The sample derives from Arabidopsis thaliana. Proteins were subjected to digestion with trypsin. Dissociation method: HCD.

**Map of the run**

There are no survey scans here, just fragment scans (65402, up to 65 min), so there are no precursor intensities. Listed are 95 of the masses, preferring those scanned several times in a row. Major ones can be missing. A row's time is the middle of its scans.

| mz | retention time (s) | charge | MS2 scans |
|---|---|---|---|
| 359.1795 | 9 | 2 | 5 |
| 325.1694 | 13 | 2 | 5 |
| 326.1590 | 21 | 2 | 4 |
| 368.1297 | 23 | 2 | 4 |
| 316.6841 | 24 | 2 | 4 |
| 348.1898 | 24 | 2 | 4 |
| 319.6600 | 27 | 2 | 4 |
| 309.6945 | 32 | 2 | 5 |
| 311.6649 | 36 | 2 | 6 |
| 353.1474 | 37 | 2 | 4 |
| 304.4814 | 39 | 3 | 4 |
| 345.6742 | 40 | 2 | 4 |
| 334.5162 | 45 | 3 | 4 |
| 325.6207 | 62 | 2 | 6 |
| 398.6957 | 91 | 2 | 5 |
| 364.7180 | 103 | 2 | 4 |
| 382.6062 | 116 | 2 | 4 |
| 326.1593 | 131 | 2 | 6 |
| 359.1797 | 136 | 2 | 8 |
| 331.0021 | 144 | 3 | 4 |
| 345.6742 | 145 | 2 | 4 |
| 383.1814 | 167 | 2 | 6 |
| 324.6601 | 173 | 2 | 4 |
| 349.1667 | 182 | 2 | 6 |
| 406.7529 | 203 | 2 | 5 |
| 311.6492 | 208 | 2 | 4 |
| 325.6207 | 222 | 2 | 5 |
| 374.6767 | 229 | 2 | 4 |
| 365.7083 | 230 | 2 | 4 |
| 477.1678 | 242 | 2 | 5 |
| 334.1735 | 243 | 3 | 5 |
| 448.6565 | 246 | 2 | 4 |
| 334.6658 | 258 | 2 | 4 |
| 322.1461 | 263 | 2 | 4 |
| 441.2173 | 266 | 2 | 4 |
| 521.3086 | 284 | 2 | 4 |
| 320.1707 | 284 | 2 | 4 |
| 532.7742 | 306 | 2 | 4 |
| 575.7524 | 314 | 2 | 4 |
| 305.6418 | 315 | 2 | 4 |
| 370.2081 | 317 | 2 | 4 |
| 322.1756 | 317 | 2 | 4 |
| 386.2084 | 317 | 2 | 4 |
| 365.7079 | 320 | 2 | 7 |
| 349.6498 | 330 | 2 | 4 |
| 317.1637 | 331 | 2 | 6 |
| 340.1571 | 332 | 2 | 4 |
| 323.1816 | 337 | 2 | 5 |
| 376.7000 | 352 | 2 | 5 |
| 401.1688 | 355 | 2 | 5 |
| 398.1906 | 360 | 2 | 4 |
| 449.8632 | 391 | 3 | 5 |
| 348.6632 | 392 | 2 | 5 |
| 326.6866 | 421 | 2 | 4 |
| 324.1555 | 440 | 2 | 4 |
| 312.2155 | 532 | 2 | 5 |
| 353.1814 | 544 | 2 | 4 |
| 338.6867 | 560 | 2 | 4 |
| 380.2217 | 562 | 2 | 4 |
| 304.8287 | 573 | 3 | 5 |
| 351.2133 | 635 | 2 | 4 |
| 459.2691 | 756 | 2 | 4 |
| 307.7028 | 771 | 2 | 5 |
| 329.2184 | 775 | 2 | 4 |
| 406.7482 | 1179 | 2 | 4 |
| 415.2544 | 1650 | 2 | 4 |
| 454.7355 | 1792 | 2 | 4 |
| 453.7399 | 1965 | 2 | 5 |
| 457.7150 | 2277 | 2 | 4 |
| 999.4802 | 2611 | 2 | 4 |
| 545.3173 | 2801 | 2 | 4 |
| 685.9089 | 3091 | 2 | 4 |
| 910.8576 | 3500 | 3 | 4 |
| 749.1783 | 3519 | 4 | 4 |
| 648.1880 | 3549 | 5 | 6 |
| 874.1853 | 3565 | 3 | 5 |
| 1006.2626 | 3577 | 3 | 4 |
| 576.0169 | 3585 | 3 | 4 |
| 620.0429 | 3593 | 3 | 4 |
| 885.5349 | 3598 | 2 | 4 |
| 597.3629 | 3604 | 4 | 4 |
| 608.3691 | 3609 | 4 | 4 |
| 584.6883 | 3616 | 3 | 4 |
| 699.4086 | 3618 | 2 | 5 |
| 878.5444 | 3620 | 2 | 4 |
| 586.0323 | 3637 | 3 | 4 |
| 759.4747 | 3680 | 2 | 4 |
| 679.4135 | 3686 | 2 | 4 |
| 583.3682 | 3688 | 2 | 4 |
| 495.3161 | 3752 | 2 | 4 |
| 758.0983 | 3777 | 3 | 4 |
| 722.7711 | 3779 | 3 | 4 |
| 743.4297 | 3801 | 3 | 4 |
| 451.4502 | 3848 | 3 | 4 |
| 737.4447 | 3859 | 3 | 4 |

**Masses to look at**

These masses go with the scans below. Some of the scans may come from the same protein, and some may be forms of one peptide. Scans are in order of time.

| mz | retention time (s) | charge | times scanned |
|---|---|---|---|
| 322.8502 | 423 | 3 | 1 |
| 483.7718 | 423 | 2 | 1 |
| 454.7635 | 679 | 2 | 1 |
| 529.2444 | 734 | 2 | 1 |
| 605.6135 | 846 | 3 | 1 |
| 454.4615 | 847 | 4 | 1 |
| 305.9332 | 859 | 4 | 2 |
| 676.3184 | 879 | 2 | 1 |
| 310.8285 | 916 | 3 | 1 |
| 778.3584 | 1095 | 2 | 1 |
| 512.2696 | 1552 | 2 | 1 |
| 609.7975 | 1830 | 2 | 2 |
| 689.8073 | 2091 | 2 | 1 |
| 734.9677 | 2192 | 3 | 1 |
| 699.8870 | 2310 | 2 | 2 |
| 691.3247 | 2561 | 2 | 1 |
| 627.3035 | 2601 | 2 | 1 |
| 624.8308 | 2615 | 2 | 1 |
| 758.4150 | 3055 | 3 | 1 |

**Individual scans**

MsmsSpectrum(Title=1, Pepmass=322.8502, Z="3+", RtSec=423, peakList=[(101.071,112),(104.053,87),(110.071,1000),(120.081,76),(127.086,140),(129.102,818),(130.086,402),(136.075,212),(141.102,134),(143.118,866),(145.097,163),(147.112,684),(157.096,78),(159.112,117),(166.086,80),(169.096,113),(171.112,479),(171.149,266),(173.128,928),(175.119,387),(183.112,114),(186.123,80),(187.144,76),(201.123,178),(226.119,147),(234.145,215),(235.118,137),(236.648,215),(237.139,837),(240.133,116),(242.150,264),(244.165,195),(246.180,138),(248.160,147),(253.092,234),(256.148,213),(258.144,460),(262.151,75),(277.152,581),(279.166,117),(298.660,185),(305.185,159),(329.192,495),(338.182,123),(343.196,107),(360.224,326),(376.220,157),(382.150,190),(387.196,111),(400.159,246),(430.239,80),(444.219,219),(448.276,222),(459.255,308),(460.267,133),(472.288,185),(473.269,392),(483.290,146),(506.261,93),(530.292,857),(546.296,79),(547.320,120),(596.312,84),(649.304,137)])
What each peak is: 110.071 Imm-H; 129.102 y1-18; 130.086 y1-17; 143.118 a2; 147.112 y1; 171.112 b2; 244.165 a3; 298.660 y5^2; 338.182 internal-TVH; 459.255 y4; 596.312 y5
Proposed peptides: {"AVTVHPTNK": 0.95}
Protein: Pre-mRNA-processing factor 19 homolog 2 (PRP19B, O22785)

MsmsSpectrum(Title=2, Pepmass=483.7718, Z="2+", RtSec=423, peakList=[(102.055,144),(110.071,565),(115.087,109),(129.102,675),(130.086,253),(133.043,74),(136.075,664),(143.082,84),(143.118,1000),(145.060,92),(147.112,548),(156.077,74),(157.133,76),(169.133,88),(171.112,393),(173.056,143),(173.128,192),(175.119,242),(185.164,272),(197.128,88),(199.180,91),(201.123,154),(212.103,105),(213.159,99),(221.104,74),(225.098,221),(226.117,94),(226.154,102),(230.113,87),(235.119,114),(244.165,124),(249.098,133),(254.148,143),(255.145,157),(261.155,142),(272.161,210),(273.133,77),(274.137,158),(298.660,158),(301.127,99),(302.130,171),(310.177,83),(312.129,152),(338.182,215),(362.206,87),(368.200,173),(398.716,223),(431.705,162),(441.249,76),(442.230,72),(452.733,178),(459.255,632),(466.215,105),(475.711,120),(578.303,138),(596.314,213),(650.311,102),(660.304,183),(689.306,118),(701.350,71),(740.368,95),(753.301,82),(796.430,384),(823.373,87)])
The same neutral mass as scan 1, at another charge and at about the same time. Recurring here: scan 1's b2, y1, y4, y5 and y5^2.
What each peak is: 110.071 Imm-H; 129.102 y1-18; 130.086 y1-17; 143.118 a2; 147.112 y1; 171.112 b2; 173.128 internal-VT-28; 201.123 internal-VT; 235.119 internal-HP; 244.165 a3; 254.148 b3-18; 261.155 y2; 272.161 b3; 298.660 y5^2; 338.182 internal-TVH; 362.206 y3; 398.716 y7^2; 441.249 y4-18; 442.230 y4-17; 459.255 y4; 578.303 y5-18; 596.314 y5; 796.430 y7
Proposed peptides: {"AVTVHPTNK": 0.99}
Protein: Pre-mRNA-processing factor 19 homolog 2 (PRP19B, O22785)

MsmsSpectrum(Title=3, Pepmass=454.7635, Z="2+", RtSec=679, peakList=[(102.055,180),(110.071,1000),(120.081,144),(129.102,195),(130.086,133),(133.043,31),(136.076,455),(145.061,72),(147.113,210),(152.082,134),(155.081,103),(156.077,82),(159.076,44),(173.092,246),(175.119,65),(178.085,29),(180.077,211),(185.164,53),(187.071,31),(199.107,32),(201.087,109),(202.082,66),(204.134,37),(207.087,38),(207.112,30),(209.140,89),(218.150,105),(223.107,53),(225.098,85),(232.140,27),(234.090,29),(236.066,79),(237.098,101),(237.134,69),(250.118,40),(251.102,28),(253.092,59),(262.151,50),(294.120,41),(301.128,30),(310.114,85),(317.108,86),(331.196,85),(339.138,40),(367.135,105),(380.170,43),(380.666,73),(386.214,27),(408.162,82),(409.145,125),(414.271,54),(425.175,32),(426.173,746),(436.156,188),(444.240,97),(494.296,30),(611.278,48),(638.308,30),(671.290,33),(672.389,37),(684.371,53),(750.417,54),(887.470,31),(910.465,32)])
What each peak is: 102.055 Imm-E; 110.071 Imm-H; 129.102 y1-18; 130.086 y1-17; 147.113 y1; 209.140 a2; 237.134 b2; 331.196 y3; 672.389 y6
Proposed peptides: {"HVIEVPSK": 0.85, "something else": 0.15}
Protein: Protein transport Sec1a (SEC1A, Q9C5P7)

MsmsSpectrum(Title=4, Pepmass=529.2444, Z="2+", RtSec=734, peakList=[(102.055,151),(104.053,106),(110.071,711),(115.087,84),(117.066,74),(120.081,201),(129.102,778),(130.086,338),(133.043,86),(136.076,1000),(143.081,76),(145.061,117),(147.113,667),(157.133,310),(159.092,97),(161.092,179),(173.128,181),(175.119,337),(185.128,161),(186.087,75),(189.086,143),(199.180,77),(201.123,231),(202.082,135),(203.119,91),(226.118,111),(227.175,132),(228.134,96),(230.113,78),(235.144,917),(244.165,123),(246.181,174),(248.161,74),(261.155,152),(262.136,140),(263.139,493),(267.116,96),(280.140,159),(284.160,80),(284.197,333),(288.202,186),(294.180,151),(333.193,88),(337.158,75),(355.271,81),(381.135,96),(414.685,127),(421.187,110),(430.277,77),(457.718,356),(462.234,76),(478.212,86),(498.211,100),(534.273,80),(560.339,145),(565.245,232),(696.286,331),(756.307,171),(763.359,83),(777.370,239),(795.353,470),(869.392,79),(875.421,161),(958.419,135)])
What each peak is: 102.055 Imm-E; 104.053 Imm-M; 129.102 y1-18; 130.086 y1-17; 136.076 Imm-Y; 147.113 y1; 235.144 a2; 262.136 y2; 263.139 b2; 478.212 y4; 565.245 y5; 696.286 y6; 795.353 y7; 958.419 y8
Proposed peptides: {"VYVMSSEDK": 0.90}
Protein: Alpha-hydroxynitrile lyase (HNL, Q9LFT6)
Likely co-fragmented peptide: AAHGWLC(cam)NK/2 at m/z 528.76, with 143.081 b2; 261.155 y2; 280.140 b3; 337.158 b4; 421.187 y3; 534.273 y4; 777.370 y6

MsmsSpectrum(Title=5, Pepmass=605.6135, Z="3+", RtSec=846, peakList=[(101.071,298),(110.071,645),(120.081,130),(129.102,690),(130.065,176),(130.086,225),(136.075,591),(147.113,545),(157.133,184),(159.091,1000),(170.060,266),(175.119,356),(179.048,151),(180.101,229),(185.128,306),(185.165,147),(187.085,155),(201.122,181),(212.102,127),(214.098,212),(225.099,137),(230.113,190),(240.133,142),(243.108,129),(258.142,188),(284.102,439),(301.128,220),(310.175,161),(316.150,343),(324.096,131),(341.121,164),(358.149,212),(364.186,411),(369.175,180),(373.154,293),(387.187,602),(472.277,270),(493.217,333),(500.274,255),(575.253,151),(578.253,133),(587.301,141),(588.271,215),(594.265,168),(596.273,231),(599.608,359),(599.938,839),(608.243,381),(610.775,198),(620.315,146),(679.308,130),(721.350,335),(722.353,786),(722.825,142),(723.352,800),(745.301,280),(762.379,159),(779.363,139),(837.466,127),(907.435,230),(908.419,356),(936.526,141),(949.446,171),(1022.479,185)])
What each peak is: 101.071 a1; 110.071 Imm-H; 136.075 Imm-Y; 175.119 y1; 230.113 a2; 373.154 y6^2; 493.217 y4; 575.253 y9^2; 578.253 b5-17; 599.608 precursor-18^3; 599.938 precursor-17^3; 608.243 y5; 610.775 y10^2; 679.308 y11^2; 722.825 y12^2; 745.301 y6; 762.379 b7-17; 779.363 y13^2
Proposed peptides: {"QELSHALYQHDSAC(cam)R": 0.99}
Protein: Pre-mRNA-processing factor 19 homolog 2 (PRP19B, O22785)

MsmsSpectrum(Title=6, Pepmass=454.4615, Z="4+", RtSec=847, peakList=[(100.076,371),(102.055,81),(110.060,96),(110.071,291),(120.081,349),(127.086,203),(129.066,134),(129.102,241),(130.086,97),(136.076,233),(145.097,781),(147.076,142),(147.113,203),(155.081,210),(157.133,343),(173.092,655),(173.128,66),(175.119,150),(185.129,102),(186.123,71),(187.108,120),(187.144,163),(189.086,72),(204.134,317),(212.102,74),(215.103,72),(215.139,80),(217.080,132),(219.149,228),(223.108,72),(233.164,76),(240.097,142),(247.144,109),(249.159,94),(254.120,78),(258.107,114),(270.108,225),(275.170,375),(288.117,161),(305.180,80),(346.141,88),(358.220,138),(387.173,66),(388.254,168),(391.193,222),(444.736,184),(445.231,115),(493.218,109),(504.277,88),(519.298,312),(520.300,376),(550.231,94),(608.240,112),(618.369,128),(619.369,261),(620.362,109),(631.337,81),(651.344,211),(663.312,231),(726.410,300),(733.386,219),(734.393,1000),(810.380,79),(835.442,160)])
The same neutral mass as scan 5, in a different charge state and at about the same time. The peaks in common include scan 5's y1, y4 and y5.
What each peak is: 102.055 Imm-E; 110.071 Imm-H; 136.076 Imm-Y; 175.119 y1; 240.097 b2-18; 258.107 b2; 346.141 y8^3; 493.218 y4; 608.240 y5
Proposed peptides: {"QELSHALYQHDSAC(cam)R": 0.90}
Protein: Pre-mRNA-processing factor 19 homolog 2 (PRP19B, O22785)
Likely co-fragmented peptide: ATDVMIAGK/2 at m/z 453.24, with 147.113 y1; 173.092 b2; 204.134 y2; 275.170 y3; 288.117 b3; 388.254 y4; 733.386 y7

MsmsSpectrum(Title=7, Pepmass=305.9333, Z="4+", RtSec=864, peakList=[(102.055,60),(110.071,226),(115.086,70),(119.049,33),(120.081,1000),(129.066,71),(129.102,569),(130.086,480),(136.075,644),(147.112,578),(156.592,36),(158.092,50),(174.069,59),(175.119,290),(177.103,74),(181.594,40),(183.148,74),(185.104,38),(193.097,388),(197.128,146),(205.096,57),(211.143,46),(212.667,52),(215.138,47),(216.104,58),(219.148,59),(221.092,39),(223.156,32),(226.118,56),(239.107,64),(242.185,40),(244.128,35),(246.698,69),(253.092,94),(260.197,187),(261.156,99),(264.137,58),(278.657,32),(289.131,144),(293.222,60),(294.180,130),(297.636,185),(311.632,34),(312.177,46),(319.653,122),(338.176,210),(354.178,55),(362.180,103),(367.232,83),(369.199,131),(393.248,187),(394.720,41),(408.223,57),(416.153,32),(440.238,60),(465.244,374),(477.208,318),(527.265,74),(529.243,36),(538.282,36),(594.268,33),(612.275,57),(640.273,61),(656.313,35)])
What each peak is: 102.055 Imm-E; 110.071 Imm-H; 156.592 y2^2; 158.092 y1-17; 175.119 y1; 185.104 y3^2; 242.185 b2; 264.137 y5^2; 312.177 y2; 319.653 y6-18^2; 369.199 y3; 440.238 y4; 527.265 y5; 656.313 y6
Proposed peptides: {"LKPLLESAGHR": 0.90}
Protein: Alpha-hydroxynitrile lyase (HNL, Q9LFT6)

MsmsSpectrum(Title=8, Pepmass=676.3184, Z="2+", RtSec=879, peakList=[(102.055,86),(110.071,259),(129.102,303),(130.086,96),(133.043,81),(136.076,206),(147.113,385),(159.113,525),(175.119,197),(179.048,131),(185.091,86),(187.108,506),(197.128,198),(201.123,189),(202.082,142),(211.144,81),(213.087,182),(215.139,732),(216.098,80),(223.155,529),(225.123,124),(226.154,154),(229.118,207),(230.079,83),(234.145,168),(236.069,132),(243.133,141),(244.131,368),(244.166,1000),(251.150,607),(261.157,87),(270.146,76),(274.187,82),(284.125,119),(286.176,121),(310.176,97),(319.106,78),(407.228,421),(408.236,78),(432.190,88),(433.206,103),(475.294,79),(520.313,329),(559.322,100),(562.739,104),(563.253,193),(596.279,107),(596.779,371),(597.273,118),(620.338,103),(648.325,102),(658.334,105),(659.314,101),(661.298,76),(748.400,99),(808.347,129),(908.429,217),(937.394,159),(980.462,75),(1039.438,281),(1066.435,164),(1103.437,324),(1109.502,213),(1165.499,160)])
What each peak is: 102.055 a1; 129.102 y1-18; 130.086 y1-17; 133.043 Imm-C(cam); 136.076 Imm-Y; 147.113 y1; 215.139 a2; 225.123 b2-18; 226.154 y2-18; 243.133 b2; 244.166 y2; 407.228 y3; 620.338 y5; 748.400 y6; 908.429 y7; 1109.502 y9
Proposed peptides: {"ELSNC(cam)QNVYPK": 0.99}
Protein: Histone acetyltransferase GCN5 (HAG1, Q9AR19)
Likely co-fragmented peptide: SVVEEC(cam)GEDISK/2 at m/z 676.31, with 187.108 b2; 234.145 y2; 286.176 b3; 808.347 y7; 937.394 y8; 1066.435 y9; 1165.499 y10

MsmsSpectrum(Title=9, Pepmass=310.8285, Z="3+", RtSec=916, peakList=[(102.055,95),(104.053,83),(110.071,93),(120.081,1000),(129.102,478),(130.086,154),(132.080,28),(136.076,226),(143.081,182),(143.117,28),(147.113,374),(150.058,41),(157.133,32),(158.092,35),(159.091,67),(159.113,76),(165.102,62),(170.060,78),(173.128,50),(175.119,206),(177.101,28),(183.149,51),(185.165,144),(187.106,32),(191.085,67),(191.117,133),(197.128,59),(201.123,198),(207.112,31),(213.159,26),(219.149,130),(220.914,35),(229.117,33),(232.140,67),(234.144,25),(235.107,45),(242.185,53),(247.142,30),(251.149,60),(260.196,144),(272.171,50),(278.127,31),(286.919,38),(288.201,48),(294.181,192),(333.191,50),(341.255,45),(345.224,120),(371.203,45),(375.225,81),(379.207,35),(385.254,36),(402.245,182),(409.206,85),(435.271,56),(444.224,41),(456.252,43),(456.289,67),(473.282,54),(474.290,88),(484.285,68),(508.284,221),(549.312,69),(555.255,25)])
What each peak is: 104.053 Imm-M; 110.071 Imm-H; 129.102 y1-18; 130.086 y1-17; 147.113 y1; 177.101 y3-18^2; 191.085 a2; 234.144 y2; 371.203 y3; 484.285 y4
Proposed peptides: {"SMDILHSK": 0.50, "something else": 0.50}
Protein: Pre-mRNA-processing factor 19 homolog 2 (PRP19B, O22785) (or a close relative), if the peptide is right

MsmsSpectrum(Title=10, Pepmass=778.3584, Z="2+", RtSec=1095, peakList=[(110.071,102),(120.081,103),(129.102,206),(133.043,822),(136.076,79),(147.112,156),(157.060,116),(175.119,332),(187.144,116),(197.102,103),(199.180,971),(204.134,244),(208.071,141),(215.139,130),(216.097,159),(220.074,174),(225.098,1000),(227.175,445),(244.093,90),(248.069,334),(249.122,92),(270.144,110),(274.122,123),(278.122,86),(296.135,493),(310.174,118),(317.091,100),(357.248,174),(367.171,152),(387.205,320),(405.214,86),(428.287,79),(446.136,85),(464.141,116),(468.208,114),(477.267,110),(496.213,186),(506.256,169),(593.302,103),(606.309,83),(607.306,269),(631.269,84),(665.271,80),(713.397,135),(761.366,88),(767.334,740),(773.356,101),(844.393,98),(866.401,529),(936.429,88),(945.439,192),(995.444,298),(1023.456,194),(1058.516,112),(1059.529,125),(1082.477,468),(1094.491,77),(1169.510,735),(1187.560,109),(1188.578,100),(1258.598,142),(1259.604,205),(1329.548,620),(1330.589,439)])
What each peak is: 133.043 Imm-C(cam); 175.119 y1; 199.180 a2; 220.074 internal-C(cam)S-28; 227.175 b2; 248.069 internal-C(cam)S; 274.122 internal-LC(cam); 387.205 b3; 464.141 internal-C(cam)SSE; 506.256 y4; 607.306 y5; 665.271 y11^2; 767.334 y6; 866.401 y7; 995.444 y8; 1082.477 y9; 1169.510 y10; 1329.548 y11
Proposed peptides: {"LLC(cam)SSEVC(cam)TTTER": 0.99}
Protein: Endoplasmic reticulum transmembrane protein (At3g17780, A0A384KZX1)
Likely co-fragmented peptide: SHAAELTAGYYNTR/2 at m/z 777.37, with 225.098 b2; 296.135 b3; 367.171 b4; 496.213 b5; 773.356 y6; 844.393 y7; 945.439 y8; 1187.560 y10; 1258.598 y11

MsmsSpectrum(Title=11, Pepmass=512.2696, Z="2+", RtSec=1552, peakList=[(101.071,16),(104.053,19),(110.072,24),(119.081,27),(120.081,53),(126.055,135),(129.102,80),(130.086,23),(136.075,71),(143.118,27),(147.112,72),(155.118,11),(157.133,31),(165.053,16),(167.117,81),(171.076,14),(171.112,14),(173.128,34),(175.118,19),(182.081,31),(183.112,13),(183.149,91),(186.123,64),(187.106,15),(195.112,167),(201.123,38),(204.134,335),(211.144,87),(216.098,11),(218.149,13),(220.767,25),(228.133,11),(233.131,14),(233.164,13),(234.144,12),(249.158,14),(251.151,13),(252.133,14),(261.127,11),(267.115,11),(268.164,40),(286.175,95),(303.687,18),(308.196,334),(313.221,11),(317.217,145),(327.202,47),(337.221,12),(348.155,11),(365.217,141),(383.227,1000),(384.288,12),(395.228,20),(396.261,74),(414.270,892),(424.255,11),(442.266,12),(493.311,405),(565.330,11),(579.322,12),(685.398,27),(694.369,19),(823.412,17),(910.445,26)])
What each peak is: 120.081 Imm-F; 129.102 y1-18; 130.086 y1-17; 147.112 y1; 173.128 a2; 183.112 b2-18; 201.123 b2; 395.228 y3; 565.330 y5; 694.369 y6; 823.412 y7; 910.445 y8
Proposed peptides: {"LSEEGITFK": 0.90}
Protein: Type III polyketide synthase C (At4g00040, O81305)

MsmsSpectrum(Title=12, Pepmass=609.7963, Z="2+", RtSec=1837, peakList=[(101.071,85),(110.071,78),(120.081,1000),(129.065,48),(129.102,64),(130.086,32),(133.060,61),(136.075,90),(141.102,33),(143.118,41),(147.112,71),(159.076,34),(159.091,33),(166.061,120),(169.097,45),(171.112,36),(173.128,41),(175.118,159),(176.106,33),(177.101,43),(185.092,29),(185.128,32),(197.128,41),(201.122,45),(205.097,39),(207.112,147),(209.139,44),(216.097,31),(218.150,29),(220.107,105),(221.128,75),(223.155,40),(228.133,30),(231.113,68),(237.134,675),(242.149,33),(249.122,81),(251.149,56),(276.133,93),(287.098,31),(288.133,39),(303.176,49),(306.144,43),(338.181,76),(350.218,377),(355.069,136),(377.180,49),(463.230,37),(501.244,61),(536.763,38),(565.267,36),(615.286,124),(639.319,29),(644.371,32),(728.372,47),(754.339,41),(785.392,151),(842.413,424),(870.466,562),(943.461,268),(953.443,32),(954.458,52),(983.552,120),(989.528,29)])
What each peak is: 101.071 a2; 120.081 Imm-F; 129.065 b2; 136.075 Imm-Y; 143.118 internal-GL-28; 159.076 internal-TG; 171.112 internal-GL; 175.118 y1; 177.101 internal-GF-28; 205.097 internal-GF; 216.097 internal-TGG; 221.128 internal-FT-28; 228.133 internal-LN; 231.113 internal-FT-18; 249.122 internal-FT; 276.133 b3; 288.133 internal-GFT-18; 306.144 internal-GFT; 338.181 y2; 377.180 b4; 463.230 y8-18^2; 501.244 y3; 536.763 y9-18^2; 565.267 y10-18^2; 615.286 y4; 728.372 y5; 785.392 y6; 842.413 y7; 943.461 y8
Proposed peptides: {"AGFTGGLNYYR": 0.99}
Protein: soluble epoxide hydrolase (At3g05600, A0A654F5K4)

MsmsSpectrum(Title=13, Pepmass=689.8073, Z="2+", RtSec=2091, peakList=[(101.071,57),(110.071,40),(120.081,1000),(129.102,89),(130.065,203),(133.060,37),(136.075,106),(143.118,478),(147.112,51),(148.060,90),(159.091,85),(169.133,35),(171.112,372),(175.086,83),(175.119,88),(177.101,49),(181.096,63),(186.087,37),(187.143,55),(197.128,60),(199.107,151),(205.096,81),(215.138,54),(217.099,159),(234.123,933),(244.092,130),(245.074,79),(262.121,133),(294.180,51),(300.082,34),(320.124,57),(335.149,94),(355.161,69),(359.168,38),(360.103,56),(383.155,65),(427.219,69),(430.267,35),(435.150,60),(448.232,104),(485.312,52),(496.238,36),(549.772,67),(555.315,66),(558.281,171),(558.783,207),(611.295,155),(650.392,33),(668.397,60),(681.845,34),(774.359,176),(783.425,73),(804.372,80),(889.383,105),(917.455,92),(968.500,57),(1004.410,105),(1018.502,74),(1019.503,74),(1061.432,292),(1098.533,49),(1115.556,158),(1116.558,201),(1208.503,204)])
What each peak is: 120.081 Imm-F; 136.075 Imm-Y; 143.118 a2; 171.112 b2; 175.119 y1; 177.101 internal-FG-28; 205.096 internal-FG; 320.124 internal-FGD; 335.149 y2; 435.150 internal-FGDD; 448.232 y3; 611.295 y4; 774.359 y5; 889.383 y6; 1004.410 y7; 1061.432 y8; 1208.503 y9
Proposed peptides: {"AVFGDDYYIC(cam)R": 0.99}
Protein: soluble epoxide hydrolase (At3g05600, A0A654F5K4)

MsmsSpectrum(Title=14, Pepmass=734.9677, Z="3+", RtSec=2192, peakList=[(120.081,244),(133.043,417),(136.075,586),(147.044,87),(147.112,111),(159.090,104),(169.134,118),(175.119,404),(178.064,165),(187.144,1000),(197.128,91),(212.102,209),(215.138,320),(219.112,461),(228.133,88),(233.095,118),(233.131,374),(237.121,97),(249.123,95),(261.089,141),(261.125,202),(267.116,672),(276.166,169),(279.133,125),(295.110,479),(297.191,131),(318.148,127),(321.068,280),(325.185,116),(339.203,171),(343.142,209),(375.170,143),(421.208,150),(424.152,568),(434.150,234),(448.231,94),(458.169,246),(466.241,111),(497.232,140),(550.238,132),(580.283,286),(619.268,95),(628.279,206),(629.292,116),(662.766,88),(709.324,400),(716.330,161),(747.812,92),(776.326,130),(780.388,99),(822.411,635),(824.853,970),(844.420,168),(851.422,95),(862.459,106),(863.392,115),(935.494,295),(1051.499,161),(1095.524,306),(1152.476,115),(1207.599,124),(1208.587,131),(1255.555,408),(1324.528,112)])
What each peak is: 120.081 Imm-F; 133.043 Imm-C(cam); 136.075 Imm-Y; 175.119 y1; 212.102 internal-PGG; 228.133 internal-GGL; 267.116 a2; 276.166 y2; 295.110 b2; 325.185 internal-PGGL; 343.142 internal-MPGG; 424.152 b3; 497.232 internal-PGGLGD; 629.292 y5; 662.766 y11^2; 716.330 y6; 747.812 y13^2; 776.326 y14^2; 824.853 y15^2; 863.392 y7; 1152.476 y9; 1324.528 y11
Proposed peptides: {"YMEMPGGLGDC(cam)EFSSHETR": 0.99}
Protein: Alpha-hydroxynitrile lyase (HNL, Q9LFT6)

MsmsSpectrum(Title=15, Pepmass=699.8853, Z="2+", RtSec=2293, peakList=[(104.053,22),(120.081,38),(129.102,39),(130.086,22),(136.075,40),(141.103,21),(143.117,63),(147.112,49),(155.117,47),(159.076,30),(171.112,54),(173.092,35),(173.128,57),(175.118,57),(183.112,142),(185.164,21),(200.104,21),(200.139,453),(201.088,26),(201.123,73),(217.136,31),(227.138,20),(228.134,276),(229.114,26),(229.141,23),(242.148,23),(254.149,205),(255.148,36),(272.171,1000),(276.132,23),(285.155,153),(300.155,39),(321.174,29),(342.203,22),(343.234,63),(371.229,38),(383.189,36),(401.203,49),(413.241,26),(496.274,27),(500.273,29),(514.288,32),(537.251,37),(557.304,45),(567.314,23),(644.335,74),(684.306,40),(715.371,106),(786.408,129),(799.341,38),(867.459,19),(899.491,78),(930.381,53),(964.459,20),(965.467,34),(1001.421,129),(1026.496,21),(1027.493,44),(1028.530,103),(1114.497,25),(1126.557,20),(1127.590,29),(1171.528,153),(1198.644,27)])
What each peak is: 143.117 internal-AV-28; 159.076 internal-AS; 171.112 internal-AV; 173.092 internal-TA; 173.128 a2; 175.118 y1; 183.112 b2-18; 201.123 b2; 254.149 b3-18; 255.148 y2-17; 272.171 y2; 300.155 internal-AVE; 342.203 internal-VEL; 343.234 a4; 371.229 b4; 383.189 internal-GIDP; 401.203 internal-TAVE; 413.241 internal-AVEL; 500.273 b5; 557.304 y5; 644.335 y6; 715.371 y7; 786.408 y8; 1028.530 y10; 1127.590 b12; 1198.644 y12
Proposed peptides: {"VTAVELAASGIDPR": 0.99}
Protein: Alpha-hydroxynitrile lyase (HNL, Q9LFT6)

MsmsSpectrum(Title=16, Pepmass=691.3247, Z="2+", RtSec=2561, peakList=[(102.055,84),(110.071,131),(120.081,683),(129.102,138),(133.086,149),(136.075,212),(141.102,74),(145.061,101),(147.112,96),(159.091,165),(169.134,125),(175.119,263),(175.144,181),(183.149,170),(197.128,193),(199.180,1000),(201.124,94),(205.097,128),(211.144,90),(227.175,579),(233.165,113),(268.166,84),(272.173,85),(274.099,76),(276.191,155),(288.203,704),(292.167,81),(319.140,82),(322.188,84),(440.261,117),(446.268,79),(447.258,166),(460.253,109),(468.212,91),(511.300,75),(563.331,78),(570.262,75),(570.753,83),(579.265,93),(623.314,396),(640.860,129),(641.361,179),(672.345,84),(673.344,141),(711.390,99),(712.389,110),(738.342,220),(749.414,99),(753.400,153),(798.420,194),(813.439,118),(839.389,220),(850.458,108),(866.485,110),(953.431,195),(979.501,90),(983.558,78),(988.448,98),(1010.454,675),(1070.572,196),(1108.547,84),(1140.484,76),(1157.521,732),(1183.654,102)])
What each peak is: 102.055 Imm-E; 120.081 Imm-F; 145.061 b2; 159.091 Imm-W; 175.119 y1; 322.188 y2; 563.331 y4; 749.414 y5; 850.458 y6; 979.501 y7; 1108.547 y8
Proposed peptides: {"SGEEETWQLFR": 0.99}
Protein: Protein transport Sec1a (SEC1A, Q9C5P7)

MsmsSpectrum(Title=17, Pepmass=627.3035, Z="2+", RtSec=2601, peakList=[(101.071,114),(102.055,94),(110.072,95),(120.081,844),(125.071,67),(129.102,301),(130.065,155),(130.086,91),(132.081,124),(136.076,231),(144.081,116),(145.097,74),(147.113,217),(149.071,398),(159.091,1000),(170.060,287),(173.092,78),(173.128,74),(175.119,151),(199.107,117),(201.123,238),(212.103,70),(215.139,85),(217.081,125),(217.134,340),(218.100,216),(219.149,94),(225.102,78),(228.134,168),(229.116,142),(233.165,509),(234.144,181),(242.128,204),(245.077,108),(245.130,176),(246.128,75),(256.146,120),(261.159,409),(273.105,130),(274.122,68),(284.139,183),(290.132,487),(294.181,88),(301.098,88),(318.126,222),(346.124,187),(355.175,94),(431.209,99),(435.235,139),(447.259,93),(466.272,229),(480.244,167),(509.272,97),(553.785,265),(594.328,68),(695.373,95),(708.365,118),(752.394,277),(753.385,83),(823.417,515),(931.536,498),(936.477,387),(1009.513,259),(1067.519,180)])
What each peak is: 120.081 Imm-F; 129.102 y1-18; 130.086 y1-17; 147.113 y1; 159.091 Imm-W; 234.144 y2; 290.132 a2; 318.126 b2; 431.209 b3; 447.259 y4; 594.328 y5; 708.365 y6; 936.477 y8; 1067.519 y9
Proposed peptides: {"WMIDNFNVSK": 0.99}
Protein: Alpha-hydroxynitrile lyase (HNL, Q9LFT6)

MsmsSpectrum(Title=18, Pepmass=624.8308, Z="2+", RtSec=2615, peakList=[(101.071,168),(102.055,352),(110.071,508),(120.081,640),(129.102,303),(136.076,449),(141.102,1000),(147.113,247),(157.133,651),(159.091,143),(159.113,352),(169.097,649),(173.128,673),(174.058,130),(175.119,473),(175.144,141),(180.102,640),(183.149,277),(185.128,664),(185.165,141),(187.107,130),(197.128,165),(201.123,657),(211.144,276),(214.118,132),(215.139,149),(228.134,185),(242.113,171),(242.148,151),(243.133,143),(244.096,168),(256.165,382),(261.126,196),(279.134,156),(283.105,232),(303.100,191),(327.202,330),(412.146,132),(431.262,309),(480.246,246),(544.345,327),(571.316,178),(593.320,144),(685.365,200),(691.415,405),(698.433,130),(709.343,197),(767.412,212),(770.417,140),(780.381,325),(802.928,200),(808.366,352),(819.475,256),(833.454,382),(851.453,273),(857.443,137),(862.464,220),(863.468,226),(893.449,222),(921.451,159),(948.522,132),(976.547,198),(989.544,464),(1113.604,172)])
What each peak is: 129.102 y1-18; 147.113 y1; 157.133 a2; 159.091 Imm-W; 185.128 b2; 256.165 b3; 327.202 b4; 808.366 y6; 921.451 y7
Proposed peptides: {"LAAAIWDC(cam)ISK via the M+1 peak": 0.70, "something else": 0.30}
Protein: Protein transport Sec1a (SEC1A, Q9C5P7), if the peptide is right

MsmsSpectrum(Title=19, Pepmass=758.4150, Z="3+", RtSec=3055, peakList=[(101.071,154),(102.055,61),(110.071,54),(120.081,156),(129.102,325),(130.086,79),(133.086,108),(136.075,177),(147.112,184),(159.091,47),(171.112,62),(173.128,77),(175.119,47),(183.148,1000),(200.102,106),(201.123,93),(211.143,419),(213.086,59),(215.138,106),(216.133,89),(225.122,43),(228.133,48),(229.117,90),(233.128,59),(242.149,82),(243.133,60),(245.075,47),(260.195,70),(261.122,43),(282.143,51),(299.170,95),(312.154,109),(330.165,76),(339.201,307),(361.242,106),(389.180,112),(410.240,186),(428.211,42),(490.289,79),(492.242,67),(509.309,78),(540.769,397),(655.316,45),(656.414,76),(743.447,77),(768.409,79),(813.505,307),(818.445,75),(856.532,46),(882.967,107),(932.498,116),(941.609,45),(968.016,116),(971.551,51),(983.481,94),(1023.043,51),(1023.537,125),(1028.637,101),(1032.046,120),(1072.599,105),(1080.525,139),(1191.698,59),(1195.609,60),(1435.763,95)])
What each peak is: 101.071 Imm-Q; 102.055 Imm-E; 129.102 y1-18; 130.086 y1-17; 136.075 Imm-Y; 147.112 y1; 171.112 internal-AV; 173.128 internal-TV-28; 183.148 a2; 200.102 internal-QA; 201.123 internal-TV; 211.143 b2; 215.138 internal-TL; 216.133 internal-SK; 225.122 internal-IE-18; 229.117 internal-VE; 242.149 internal-IQ; 243.133 internal-IE; 245.075 internal-DE; 260.195 y2; 299.170 internal-QAV; 312.154 internal-VET-18; 330.165 internal-VET; 339.201 b3; 361.242 y3; 410.240 b4; 428.211 internal-QAVE; 490.289 y4; 509.309 b5; 813.505 y7; 818.445 y14^2; 882.967 y15^2; 932.498 y16^2; 941.609 y8; 968.016 y17^2; 1023.043 y18-18^2; 1023.537 y18-17^2; 1028.637 y9; 1032.046 y18^2; 1191.698 y10; 1435.763 y12
Proposed peptides: {"PIQAVETVDEYSKPLIETLK": 0.99}
Protein: Alpha-hydroxynitrile lyase (HNL, Q9LFT6)

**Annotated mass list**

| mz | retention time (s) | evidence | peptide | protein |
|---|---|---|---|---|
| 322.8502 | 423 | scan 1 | AVTVHPTNK | PRP19B |
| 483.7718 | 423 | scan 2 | AVTVHPTNK | PRP19B |
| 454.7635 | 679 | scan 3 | HVIEVPSK | SEC1A |
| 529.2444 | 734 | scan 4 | VYVMSSEDK | HNL |
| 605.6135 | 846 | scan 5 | QELSHALYQHDSAC(cam)R | PRP19B |
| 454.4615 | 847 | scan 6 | QELSHALYQHDSAC(cam)R | PRP19B |
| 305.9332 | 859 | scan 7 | LKPLLESAGHR | HNL |
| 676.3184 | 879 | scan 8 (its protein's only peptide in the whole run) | ELSNC(cam)QNVYPK | HAG1 (rests on one peptide) |
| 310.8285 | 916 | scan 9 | SMDILHSK (uncertain) | PRP19B (or a close relative), if the peptide is right |
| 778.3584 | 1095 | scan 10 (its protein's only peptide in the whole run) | LLC(cam)SSEVC(cam)TTTER | Endoplasmic reticulum transmembrane protein (A0A384KZX1) (rests on one peptide) |
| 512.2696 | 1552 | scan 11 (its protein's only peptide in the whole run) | LSEEGITFK | At4g00040 (rests on one peptide) |
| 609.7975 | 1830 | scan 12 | AGFTGGLNYYR | soluble epoxide hydrolase (A0A654F5K4) |
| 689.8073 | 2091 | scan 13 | AVFGDDYYIC(cam)R | soluble epoxide hydrolase (A0A654F5K4) |
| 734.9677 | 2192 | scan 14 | YMEMPGGLGDC(cam)EFSSHETR | HNL |
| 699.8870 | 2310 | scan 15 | VTAVELAASGIDPR | HNL |
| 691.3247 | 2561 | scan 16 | SGEEETWQLFR | SEC1A |
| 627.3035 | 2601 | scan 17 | WMIDNFNVSK | HNL |
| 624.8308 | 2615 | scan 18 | LAAAIWDC(cam)ISK via the M+1 peak (uncertain) | SEC1A, if the peptide is right |
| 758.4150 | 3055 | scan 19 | PIQAVETVDEYSKPLIETLK | HNL |

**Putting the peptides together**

- Scans 1, 2, 5 and 6: 2 peptides of Pre-mRNA-processing factor 19 homolog 2 (PRP19B, O22785). These scans cover residues 99-113 and 314-322 of its 525 residues. Scan 9 may belong here too.
- Scans 3 and 16: 2 peptides of Protein transport Sec1a (SEC1A, Q9C5P7). These scans cover residues 285-292 and 500-510 of its 673 residues. Scan 18 may belong here too.
- Scans 4, 7, 14, 15, 17 and 19: 6 peptides of Alpha-hydroxynitrile lyase (HNL, Q9LFT6). These scans cover residues 23-67, 122-140, 201-209 and 218-227 of its 258 residues.
- Scans 12 and 13: 2 peptides of soluble epoxide hydrolase (At3g05600, A0A654F5K4). These scans cover residues 147-157 and 229-239 of its 331 residues.